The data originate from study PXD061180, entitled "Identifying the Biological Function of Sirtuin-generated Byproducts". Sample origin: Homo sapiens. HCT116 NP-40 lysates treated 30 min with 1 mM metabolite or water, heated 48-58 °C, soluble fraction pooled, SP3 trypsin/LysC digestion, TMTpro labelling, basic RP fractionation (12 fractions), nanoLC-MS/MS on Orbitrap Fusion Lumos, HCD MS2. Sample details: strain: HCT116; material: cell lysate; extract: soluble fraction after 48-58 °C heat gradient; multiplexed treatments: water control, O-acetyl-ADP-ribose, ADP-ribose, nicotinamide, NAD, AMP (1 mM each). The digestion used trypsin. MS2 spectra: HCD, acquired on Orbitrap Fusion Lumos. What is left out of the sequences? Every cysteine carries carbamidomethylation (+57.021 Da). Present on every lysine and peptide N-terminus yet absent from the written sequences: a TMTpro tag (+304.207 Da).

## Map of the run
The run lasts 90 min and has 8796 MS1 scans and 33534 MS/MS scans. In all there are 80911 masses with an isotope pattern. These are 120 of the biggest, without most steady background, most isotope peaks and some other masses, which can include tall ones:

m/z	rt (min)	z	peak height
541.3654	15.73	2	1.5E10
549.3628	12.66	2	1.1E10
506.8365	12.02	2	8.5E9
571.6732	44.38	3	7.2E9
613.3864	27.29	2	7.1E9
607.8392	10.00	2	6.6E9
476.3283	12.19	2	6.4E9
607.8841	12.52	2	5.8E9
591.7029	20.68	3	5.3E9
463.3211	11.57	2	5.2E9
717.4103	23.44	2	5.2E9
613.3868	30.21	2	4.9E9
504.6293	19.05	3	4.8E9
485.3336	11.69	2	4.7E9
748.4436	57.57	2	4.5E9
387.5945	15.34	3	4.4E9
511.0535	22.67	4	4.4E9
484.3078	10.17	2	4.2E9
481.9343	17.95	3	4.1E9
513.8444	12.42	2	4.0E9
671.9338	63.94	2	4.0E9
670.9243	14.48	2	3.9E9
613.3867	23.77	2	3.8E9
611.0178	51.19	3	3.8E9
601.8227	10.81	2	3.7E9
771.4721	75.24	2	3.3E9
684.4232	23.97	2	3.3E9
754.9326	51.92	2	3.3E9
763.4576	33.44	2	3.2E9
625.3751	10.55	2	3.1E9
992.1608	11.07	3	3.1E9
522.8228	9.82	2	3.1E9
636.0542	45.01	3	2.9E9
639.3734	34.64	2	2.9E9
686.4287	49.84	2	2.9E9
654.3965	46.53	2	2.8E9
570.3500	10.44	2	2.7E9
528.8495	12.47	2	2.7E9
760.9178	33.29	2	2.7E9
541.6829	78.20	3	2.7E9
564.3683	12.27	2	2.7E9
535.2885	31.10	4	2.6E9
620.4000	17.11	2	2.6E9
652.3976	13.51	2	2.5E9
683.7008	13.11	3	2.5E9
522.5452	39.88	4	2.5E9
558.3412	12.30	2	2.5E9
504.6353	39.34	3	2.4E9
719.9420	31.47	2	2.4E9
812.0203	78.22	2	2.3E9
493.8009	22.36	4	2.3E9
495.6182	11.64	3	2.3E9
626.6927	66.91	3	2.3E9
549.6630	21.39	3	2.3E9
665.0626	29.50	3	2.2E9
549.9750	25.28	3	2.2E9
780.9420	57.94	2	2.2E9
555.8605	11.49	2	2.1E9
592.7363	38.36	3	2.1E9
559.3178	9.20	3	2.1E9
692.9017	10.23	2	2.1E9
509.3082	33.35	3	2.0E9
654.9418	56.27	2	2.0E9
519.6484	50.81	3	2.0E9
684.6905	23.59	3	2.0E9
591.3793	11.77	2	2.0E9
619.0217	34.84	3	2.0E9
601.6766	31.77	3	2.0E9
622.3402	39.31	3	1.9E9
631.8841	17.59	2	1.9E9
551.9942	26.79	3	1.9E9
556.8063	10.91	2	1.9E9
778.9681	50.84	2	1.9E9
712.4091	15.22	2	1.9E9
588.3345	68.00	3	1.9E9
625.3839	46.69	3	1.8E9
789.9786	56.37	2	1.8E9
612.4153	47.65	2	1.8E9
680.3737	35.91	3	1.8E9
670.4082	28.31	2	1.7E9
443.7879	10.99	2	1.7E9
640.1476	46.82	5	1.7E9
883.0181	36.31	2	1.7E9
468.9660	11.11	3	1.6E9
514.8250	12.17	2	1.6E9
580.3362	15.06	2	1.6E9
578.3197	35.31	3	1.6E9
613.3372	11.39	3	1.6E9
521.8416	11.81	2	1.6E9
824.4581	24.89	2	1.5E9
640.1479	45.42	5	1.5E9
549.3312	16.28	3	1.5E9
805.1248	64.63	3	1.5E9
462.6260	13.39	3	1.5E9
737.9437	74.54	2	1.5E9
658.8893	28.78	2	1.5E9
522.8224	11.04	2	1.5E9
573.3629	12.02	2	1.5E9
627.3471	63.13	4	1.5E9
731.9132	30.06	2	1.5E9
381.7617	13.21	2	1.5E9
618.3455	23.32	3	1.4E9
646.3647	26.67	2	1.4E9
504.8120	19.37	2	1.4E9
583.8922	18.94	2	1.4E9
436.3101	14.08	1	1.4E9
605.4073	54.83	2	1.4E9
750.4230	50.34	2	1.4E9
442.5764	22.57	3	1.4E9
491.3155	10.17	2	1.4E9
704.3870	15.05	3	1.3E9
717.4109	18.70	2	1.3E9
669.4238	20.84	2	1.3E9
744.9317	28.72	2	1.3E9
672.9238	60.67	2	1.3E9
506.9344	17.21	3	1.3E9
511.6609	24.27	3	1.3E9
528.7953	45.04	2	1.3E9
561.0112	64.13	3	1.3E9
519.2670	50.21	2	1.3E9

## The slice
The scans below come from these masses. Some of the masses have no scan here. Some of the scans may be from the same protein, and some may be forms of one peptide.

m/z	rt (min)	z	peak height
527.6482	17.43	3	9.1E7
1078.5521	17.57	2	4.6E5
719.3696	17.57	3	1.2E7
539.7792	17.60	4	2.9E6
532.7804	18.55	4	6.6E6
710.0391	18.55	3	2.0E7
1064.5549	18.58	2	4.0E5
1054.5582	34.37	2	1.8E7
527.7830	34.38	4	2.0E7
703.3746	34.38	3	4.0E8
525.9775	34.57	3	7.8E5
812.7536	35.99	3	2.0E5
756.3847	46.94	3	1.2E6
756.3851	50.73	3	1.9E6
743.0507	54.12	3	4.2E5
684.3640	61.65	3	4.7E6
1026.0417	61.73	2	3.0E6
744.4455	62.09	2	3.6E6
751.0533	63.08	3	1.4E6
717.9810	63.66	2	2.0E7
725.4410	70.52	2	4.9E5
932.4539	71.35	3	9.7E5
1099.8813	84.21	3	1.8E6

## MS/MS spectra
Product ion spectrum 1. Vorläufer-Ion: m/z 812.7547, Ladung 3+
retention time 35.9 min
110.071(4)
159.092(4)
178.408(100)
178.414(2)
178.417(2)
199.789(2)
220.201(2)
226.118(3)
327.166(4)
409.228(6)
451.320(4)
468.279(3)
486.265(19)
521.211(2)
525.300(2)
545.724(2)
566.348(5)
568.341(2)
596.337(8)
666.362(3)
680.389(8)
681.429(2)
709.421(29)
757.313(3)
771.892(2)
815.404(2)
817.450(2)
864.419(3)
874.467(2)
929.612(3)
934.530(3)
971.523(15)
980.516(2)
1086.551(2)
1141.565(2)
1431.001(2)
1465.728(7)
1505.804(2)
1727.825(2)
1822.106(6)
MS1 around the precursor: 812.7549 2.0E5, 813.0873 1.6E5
Likeliest peptide: YGAIPQTWEDPGHNDK [confident]
From: Inorganic pyrophosphatase (PPA1, Q15181)
Identified fragments: imm H = 110.07, imm W = 159.09, PQ internal = 226.12, PQT internal = 327.17, y4++ = 409.23, y1 = 451.32, b1 = 468.28, y6++ = 486.27, PGHND internal = 521.21, b2 = 525.30, y2 = 566.35, a3 = 568.34, b3 = 596.34, y3 = 680.39, a4 = 681.43, b4 = 709.42, PQTWED internal = 757.31, y4 = 817.45, y12++ = 864.42, y5 = 874.47, b6 = 934.53, y6 = 971.52, y7 = 1086.55, b10 = 1465.73, y12 = 1727.83

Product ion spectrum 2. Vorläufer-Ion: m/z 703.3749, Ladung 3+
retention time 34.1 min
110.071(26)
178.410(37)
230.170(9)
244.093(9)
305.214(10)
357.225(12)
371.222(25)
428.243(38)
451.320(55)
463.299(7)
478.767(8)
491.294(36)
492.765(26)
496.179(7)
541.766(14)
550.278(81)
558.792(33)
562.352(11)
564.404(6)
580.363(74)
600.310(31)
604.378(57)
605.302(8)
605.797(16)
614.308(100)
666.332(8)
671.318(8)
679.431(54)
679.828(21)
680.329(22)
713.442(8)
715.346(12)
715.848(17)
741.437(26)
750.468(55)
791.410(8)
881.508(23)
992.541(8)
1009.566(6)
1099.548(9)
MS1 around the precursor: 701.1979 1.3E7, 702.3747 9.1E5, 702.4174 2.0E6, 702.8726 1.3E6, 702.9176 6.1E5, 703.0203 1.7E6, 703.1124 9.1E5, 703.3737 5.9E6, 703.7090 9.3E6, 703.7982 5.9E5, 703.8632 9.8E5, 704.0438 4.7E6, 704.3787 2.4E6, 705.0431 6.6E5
Likeliest peptide: WLHNEDQMAVEK [confident]
From: Transaldolase (TALDO1, P37837)
Identified fragments: imm H = 110.07, NE internal = 244.09, tag ion = 305.21, b3++ = 371.22, b4++ = 428.24, y1 = 451.32, a1 = 463.30, b1 = 491.29, b5++ = 492.77, HNED internal = 496.18, b6-NH3++ = 541.77, b6++ = 550.28, y2-H2O = 562.35, y2 = 580.36, b2 = 604.38, b7-H2O++ = 605.30, b7-NH3++ = 605.80, b7++ = 614.31, b8-NH3++ = 671.32, y3 = 679.43, b8++ = 679.83, b8++ M+1 = 680.33, a3 = 713.44, b9++ = 715.35, b9++ M+1 = 715.85, b3 = 741.44, y4 = 750.47, y5 = 881.51, y6-NH3 = 992.54, y6 = 1009.57, b6 = 1099.55

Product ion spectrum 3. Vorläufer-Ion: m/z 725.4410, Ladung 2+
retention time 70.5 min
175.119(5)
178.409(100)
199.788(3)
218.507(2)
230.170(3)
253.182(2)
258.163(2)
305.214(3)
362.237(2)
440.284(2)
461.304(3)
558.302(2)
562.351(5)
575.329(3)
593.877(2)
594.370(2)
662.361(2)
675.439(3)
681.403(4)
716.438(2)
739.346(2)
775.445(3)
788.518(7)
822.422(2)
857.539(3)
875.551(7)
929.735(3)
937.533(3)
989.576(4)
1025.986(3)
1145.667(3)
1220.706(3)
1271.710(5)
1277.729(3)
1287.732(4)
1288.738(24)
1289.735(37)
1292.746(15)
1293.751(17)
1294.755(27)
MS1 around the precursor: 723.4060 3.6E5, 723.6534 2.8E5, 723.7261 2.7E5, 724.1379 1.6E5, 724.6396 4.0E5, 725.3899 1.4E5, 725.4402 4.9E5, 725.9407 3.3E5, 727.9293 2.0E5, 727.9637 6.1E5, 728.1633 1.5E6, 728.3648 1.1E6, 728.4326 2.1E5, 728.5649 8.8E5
Likeliest peptide: GVTLISPFVGR [confident]
From: Transaldolase (TALDO1, P37837)
Identified fragments: y1 = 175.12, tag ion = 305.21, b1 = 362.24, b2 = 461.30, y5-NH3 = 558.30, b3 = 562.35, y5 = 575.33, y6 = 662.36, b4 = 675.44, p-H2O++ = 716.44, y7 = 775.45, b5 = 788.52, b6-H2O = 857.54, b6 = 875.55, y9 = 989.58

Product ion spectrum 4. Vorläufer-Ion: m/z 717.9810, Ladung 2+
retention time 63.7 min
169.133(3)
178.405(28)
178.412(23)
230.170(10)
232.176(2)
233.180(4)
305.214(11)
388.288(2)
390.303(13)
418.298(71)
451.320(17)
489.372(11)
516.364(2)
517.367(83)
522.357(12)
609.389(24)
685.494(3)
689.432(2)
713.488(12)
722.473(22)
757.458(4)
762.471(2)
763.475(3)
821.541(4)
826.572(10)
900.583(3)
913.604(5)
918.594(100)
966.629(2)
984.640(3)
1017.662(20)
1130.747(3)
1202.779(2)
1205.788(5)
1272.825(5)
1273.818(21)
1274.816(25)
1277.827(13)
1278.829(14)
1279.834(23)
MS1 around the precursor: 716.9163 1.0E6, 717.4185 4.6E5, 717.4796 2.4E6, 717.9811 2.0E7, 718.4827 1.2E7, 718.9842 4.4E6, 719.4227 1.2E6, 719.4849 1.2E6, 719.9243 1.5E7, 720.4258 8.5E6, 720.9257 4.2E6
Likeliest peptide: LVPVLSAK [confident]
From: Transaldolase (TALDO1, P37837)
Identified fragments: tag ion = 305.21, a1 = 390.30, b1 = 418.30, y1 = 451.32, a2 = 489.37, b2 = 517.37, y2 = 522.36, y3 = 609.39, a4 = 685.49, b4 = 713.49, y4 = 722.47, y5 = 821.54, b5 = 826.57, y6-H2O = 900.58, b6 = 913.60, y6 = 918.59, b7-H2O = 966.63, b7 = 984.64, y7 = 1017.66

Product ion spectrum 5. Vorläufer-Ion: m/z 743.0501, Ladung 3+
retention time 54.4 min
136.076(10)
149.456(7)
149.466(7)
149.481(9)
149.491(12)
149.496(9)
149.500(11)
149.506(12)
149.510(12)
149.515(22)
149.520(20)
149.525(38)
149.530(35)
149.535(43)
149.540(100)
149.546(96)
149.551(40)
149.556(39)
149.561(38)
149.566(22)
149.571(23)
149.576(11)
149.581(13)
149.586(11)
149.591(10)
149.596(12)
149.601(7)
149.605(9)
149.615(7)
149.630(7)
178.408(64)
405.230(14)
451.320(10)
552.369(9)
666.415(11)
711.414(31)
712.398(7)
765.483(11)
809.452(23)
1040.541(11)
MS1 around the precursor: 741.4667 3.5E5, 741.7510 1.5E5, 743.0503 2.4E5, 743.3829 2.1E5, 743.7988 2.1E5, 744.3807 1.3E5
Likeliest peptide: FITVCDYTNPCTK [fairly confident]
From: Myeloid differentiation primary response protein MyD88 (MYD88, Q99836)
Identified fragments: imm Y = 136.08, y4++ = 405.23, y1 = 451.32, y2 = 552.37, b3 = 666.42, y3 = 712.40, b4 = 765.48, y4 = 809.45, b6 = 1040.54

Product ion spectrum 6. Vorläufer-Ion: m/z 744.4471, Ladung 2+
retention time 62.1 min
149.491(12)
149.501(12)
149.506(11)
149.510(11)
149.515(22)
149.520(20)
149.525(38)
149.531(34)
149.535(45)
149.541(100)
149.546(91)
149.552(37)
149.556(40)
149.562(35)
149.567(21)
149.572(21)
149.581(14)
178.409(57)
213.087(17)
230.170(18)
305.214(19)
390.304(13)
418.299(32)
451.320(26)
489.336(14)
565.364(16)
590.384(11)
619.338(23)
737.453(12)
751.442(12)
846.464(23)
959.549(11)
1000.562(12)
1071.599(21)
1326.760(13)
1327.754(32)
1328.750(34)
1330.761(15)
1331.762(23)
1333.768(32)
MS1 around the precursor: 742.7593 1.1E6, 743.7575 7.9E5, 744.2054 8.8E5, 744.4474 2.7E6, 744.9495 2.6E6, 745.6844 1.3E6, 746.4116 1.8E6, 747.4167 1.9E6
Likeliest peptide: IATFWNK [fairly confident]
From: B-cell receptor-associated protein 29 (BCAP29, Q9UHQ4)
Identified fragments: tag ion = 305.21, a1 = 390.30, b1 = 418.30, y1 = 451.32, b2 = 489.34, y2 = 565.36, b3 = 590.38, b4 = 737.45, y3 = 751.44

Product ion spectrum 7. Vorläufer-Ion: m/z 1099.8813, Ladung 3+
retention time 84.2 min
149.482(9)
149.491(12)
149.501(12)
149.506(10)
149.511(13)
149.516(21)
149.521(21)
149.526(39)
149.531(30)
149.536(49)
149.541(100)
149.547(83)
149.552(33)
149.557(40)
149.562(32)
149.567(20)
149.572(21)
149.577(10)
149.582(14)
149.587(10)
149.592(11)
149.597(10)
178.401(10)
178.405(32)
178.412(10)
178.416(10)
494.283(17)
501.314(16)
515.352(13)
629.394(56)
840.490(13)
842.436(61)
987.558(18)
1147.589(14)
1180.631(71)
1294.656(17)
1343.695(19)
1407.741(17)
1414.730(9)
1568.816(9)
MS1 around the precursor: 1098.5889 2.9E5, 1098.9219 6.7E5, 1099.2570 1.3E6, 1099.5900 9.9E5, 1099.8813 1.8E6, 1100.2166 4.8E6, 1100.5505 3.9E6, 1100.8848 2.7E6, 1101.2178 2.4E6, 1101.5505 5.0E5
Likeliest peptide: PLNPNFCFLQCTSAYPLQPEDVNLR [confident]
From: N-acetylneuraminate-9-phosphate synthase (NANS, Q9NR45)
Identified fragments: y4 = 501.31, b2 = 515.35, b3 = 629.39, b5 = 840.49, y7 = 842.44, b6 = 987.56, b7 = 1147.59, y10 = 1180.63, b8 = 1294.66, y11 = 1343.70, b9 = 1407.74, y12 = 1414.73

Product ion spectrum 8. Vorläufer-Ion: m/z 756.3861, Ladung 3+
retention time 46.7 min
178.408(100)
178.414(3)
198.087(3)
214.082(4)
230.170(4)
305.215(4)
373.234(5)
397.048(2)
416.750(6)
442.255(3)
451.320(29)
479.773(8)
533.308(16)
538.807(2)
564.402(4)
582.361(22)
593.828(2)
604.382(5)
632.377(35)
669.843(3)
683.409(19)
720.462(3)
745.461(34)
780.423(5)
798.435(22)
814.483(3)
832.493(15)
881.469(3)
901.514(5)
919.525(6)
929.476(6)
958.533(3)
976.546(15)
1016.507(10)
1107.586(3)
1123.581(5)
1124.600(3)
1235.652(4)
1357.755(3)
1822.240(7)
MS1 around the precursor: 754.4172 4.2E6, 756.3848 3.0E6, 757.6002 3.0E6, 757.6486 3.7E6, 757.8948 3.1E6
Likeliest peptide: PMVISSGM[+15.9949]QSMDTMK [confident]
From: N-acetylneuraminate-9-phosphate synthase (NANS, Q9NR45)
Identified fragments: tag ion = 305.22, y1 = 451.32, b2 = 533.31, y2 = 582.36, a3 = 604.38, b3 = 632.38, y3 = 683.41, b4 = 745.46, y4-H2O = 780.42, y4 = 798.44, b5-H2O = 814.48, b5 = 832.49, b6-H2O = 901.51, b6 = 919.53, y5 = 929.48, b7-H2O = 958.53, b7 = 976.55, y6 = 1016.51, b8 = 1123.58

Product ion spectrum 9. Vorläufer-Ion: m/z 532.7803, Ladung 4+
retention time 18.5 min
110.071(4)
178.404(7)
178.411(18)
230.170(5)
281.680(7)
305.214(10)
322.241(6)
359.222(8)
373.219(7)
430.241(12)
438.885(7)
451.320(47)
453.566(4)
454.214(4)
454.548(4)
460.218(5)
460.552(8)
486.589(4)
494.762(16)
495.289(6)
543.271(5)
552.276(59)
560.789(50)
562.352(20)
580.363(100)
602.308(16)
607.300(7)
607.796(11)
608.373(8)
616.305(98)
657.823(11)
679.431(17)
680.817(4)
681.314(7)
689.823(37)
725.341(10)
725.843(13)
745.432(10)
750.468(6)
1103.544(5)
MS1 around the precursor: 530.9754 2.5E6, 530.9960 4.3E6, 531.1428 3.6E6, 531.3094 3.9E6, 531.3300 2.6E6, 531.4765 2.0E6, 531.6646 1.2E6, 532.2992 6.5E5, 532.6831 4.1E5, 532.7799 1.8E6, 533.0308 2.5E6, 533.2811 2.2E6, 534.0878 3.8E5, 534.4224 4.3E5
Relative to scan 2, the neutral mass is about 19.99 Da heavier. Recurring here: scan 2's y1, y2, y3 and y4. Moved by the same mass, divided by the ion's charge: that scan's b8++ to 689.82, b9++ to 725.34.
Likeliest peptide: W[+3.9949]LHNEDQM[+15.9949]AVEK [fairly confident]
From: Transaldolase (TALDO1, P37837)
Identified fragments: imm H = 110.07, y2-H2O++ = 281.68, tag ion = 305.21, b3++ = 373.22, b4++ = 430.24, y1 = 451.32, b5++ = 494.76, b1 = 495.29, b6-H2O++ = 543.27, b6++ = 552.28, y2-H2O = 562.35, y2 = 580.36, b7-H2O++ = 607.30, b7-NH3++ = 607.80, b2 = 608.37, b7++ = 616.31, y3 = 679.43, b8-H2O++ = 680.82, b8-NH3++ = 681.31, b8++ = 689.82, b9++ = 725.34, b9++ M+1 = 725.84, b3 = 745.43, y4 = 750.47, b6 = 1103.54

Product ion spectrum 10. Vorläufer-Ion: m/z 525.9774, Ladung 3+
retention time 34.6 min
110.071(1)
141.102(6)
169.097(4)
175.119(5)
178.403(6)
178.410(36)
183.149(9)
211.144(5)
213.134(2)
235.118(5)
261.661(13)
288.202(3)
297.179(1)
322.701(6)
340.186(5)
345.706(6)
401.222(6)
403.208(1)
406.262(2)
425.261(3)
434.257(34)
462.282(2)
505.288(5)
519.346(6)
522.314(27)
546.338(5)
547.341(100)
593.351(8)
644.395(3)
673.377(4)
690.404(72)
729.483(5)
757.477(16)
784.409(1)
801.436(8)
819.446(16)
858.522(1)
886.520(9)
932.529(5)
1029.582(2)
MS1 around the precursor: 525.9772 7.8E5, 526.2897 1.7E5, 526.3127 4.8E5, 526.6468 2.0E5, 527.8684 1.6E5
Likeliest peptide: EIPIEPAPHLR [confident]
From: E3 ubiquitin-protein ligase Midline-1 (MID1, O15344)
Identified fragments: imm H = 110.07, PA-CO internal = 141.10, PA internal = 169.10, y1 = 175.12, IP-CO internal = 183.15, IP internal = 211.14, y3++ = 213.13, PH internal = 235.12, y4++ = 261.66, y2 = 288.20, y5++ = 297.18, PIE internal = 340.19, y6++ = 345.71, y7-H2O++ = 401.22, PAPH internal = 403.21, a1 = 406.26, y3 = 425.26, b1 = 434.26, y4-NH3 = 505.29, a2 = 519.35, y4 = 522.31, b2 = 547.34, y5 = 593.35, b3 = 644.40, y6-NH3 = 673.38, y6 = 690.40, a4 = 729.48, b4 = 757.48, y7-H2O = 801.44, y7 = 819.45, a5 = 858.52, b5 = 886.52, y8 = 932.53, y9 = 1029.58

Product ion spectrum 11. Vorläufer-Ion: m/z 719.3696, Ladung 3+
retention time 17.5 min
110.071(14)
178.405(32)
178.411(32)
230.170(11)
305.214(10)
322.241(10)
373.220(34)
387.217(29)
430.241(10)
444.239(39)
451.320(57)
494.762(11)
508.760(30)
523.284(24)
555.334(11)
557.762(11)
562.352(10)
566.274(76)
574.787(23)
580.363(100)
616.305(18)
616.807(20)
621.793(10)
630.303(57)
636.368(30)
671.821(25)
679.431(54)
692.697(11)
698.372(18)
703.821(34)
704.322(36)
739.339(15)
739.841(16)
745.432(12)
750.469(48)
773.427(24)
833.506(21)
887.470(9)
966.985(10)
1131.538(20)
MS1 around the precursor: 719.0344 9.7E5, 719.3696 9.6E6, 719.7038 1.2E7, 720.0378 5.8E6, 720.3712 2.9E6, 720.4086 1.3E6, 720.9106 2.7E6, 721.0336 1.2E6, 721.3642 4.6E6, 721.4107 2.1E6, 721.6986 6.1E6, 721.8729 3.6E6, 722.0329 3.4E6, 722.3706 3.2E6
Relative to scan 9, the neutral mass is about 27.99 Da heavier. Recurring here: scan 9's y1, y2, y3 and y4. Shifted by that mass, divided by the ion's charge: that scan's b1 to 523.28, b2 to 636.37, b3 to 773.43, b3++ to 387.22, b4++ to 444.24.
Likeliest peptide: W[+31.9898]LHNEDQM[+15.9949]AVEK [fairly confident]
From: Transaldolase (TALDO1, P37837)
Identified fragments: imm H = 110.07, tag ion = 305.21, b3++ = 387.22, b4++ = 444.24, y1 = 451.32, b5++ = 508.76, b1 = 523.28, b6-NH3++ = 557.76, y2-H2O = 562.35, b6++ = 566.27, y2 = 580.36, b7-NH3++ = 621.79, b7++ = 630.30, b2 = 636.37, y3 = 679.43, b8++ = 703.82, b8++ M+1 = 704.32, b9++ = 739.34, b9++ M+1 = 739.84, a3 = 745.43, y4 = 750.47, b3 = 773.43, y5-CH4SO = 833.51, b4 = 887.47, b6 = 1131.54

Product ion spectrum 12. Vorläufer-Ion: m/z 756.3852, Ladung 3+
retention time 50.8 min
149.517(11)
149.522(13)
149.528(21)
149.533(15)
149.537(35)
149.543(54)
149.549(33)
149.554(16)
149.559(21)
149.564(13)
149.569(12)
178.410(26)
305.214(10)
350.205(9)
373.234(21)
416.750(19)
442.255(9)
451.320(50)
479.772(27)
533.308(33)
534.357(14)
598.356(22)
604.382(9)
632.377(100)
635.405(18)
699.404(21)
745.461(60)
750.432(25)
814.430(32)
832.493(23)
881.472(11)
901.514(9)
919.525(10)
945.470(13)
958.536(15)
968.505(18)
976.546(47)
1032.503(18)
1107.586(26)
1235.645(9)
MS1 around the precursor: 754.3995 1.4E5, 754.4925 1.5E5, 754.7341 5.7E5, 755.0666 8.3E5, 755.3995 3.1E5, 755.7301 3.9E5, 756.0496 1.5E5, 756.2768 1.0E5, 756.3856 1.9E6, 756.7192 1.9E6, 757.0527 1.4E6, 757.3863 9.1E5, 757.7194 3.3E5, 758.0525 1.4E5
The same precursor as scan 8, but 4 min later. A modification may sit on another residue here, which would move the fragments between the two sites. Shared peaks include scan 8's b2, b3, b4, b5, b6, b7 and y1.
Likeliest peptide: PMVISSGMQSMDTM[+15.9949]K [confident]
From: N-acetylneuraminate-9-phosphate synthase (NANS, Q9NR45)
Identified fragments: tag ion = 305.21, y3++ = 350.21, y1 = 451.32, b2 = 533.31, y2-CH4SO = 534.36, y2 = 598.36, a3 = 604.38, b3 = 632.38, y3-CH4SO = 635.41, y3 = 699.40, b4 = 745.46, y4-CH4SO = 750.43, y4 = 814.43, b5 = 832.49, y5-CH4SO = 881.47, b6-H2O = 901.51, b6 = 919.53, y5 = 945.47, b7-H2O = 958.54, y6-CH4SO = 968.51, b7 = 976.55, y6 = 1032.50, b8 = 1107.59, b9 = 1235.65

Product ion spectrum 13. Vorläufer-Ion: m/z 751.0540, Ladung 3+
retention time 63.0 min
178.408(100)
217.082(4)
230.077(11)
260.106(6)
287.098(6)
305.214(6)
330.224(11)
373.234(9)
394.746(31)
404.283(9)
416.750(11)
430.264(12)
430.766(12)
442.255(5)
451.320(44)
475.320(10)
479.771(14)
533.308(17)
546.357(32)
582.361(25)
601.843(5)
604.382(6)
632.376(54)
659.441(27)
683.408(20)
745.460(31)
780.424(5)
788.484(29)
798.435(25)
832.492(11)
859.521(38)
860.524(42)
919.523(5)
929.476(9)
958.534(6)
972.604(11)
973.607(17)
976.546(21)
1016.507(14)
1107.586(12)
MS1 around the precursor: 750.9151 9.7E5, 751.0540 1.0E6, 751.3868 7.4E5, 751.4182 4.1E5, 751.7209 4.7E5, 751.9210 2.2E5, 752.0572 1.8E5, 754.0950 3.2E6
Relative to scan 12, this peptide measures about 15.99 Da lighter. The peaks in common include scan 12's b2, b3, b4, b5, b6, b7, b8 and y1. Shifted by that mass: that scan's y2 to 582.36, y3 to 683.41, y4 to 798.44, y5 to 929.48, y6 to 1016.51.
Likeliest peptide: PMVISSGMQSMDTMK [confident]
From: N-acetylneuraminate-9-phosphate synthase (NANS, Q9NR45)
Identified fragments: tag ion = 305.21, y1 = 451.32, b2 = 533.31, y2 = 582.36, a3 = 604.38, b3 = 632.38, y3 = 683.41, b4 = 745.46, y4-H2O = 780.42, y4 = 798.44, b5 = 832.49, b6 = 919.52, y5 = 929.48, b7-H2O = 958.53, b7 = 976.55, y6 = 1016.51, b8 = 1107.59

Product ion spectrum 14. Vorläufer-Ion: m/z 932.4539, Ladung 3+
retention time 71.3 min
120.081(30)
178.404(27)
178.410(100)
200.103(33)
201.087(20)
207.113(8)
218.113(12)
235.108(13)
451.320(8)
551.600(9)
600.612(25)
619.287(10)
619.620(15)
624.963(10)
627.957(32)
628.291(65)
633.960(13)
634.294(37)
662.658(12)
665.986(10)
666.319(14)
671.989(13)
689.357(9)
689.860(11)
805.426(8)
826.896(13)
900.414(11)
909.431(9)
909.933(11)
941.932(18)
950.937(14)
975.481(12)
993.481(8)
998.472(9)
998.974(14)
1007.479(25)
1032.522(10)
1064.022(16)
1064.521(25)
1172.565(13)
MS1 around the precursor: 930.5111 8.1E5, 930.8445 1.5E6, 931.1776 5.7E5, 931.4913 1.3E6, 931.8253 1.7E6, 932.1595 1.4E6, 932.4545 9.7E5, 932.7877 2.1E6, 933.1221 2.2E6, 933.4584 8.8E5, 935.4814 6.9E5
Likeliest peptide: ELEEQHGIHCNM[+15.9949]TLLFSFAQA [tentative]
From: Transaldolase (TALDO1, P37837), if the peptide is right
Identified fragments: imm F = 120.08, y2-H2O = 200.10, y2-NH3 = 201.09, y2 = 218.11, b9++ = 689.36, b9++ M+1 = 689.86, b4 = 805.43, b13-NH3++ = 941.93, b14-NH3++ = 998.47, b14-NH3++ M+1 = 998.97, y20-H2O++ = 1172.57

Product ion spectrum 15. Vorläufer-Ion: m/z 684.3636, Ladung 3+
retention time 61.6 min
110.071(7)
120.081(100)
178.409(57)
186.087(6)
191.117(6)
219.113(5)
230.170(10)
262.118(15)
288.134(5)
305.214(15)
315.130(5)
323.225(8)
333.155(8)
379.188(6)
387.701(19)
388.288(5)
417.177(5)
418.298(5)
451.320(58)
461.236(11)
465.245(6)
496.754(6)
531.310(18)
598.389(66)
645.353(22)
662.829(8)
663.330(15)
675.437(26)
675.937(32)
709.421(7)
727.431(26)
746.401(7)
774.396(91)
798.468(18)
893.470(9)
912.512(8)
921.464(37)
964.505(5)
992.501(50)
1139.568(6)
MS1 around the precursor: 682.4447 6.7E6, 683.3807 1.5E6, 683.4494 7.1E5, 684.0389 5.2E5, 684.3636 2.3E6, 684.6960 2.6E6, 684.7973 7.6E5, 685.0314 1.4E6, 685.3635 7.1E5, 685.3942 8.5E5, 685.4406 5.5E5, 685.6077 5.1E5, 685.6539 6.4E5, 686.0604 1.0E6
Likeliest peptide: PENEFAFNAEFK [confident]
From: Inorganic pyrophosphatase (PPA1, Q15181)
Identified fragments: imm F = 120.08, NA internal = 186.09, FA-CO internal = 191.12, FA internal = 219.11, FN internal = 262.12, tag ion = 305.21, NAE internal = 315.13, AFN internal = 333.16, y1 = 451.32, b2 = 531.31, y2 = 598.39, b3 = 645.35, y3-H2O = 709.42, y3 = 727.43, a4 = 746.40, b4 = 774.40, y4 = 798.47, a5 = 893.47, y5 = 912.51, b5 = 921.46, a6 = 964.51, b6 = 992.50, b7 = 1139.57

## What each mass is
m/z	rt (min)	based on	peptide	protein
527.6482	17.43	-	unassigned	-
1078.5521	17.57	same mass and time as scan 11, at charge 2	W[+31.9898]LHNEDQM[+15.9949]AVEK	TALDO1
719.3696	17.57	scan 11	W[+31.9898]LHNEDQM[+15.9949]AVEK	TALDO1
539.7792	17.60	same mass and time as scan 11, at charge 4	W[+31.9898]LHNEDQM[+15.9949]AVEK	TALDO1
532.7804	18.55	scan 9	W[+3.9949]LHNEDQM[+15.9949]AVEK	TALDO1
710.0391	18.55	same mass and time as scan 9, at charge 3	W[+3.9949]LHNEDQM[+15.9949]AVEK	TALDO1
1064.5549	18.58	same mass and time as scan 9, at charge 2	W[+3.9949]LHNEDQM[+15.9949]AVEK	TALDO1
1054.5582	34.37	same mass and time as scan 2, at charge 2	WLHNEDQMAVEK	TALDO1
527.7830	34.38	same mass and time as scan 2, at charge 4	WLHNEDQMAVEK	TALDO1
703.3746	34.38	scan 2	WLHNEDQMAVEK	TALDO1
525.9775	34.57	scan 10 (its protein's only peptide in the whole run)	EIPIEPAPHLR	MID1 (rests on one peptide)
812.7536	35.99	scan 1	YGAIPQTWEDPGHNDK	PPA1
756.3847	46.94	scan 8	PMVISSGM[+15.9949]QSMDTMK	NANS
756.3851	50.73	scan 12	PMVISSGMQSMDTM[+15.9949]K	NANS
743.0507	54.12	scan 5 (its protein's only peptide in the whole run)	FITVCDYTNPCTK	MYD88 (rests on one peptide)
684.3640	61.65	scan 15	PENEFAFNAEFK	PPA1
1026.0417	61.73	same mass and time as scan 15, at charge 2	PENEFAFNAEFK	PPA1
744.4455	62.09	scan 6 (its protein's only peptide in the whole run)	IATFWNK	BCAP29 (rests on one peptide)
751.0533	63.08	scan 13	PMVISSGMQSMDTMK	NANS
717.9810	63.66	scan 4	LVPVLSAK	TALDO1
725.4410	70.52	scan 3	GVTLISPFVGR	TALDO1
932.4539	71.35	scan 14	ELEEQHGIHCNM[+15.9949]TLLFSFAQA (uncertain)	TALDO1, if the peptide is right
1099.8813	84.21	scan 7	PLNPNFCFLQCTSAYPLQPEDVNLR	NANS

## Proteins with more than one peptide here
- Scans 1 and 15: 2 peptides of Inorganic pyrophosphatase (PPA1, Q15181). These scans cover residues 94-109 and 200-211 of its 289 residues.
- Scans 2, 3, 4, 9 and 11: 3 peptides of Transaldolase (TALDO1, P37837). These scans cover residues 182-192, 270-277 and 296-307 of its 337 residues. Scan 14 may belong here too.
- Scans 7, 8, 12 and 13: 2 peptides of N-acetylneuraminate-9-phosphate synthase (NANS, Q9NR45). These scans cover residues 152-166 and 174-198 of its 359 residues.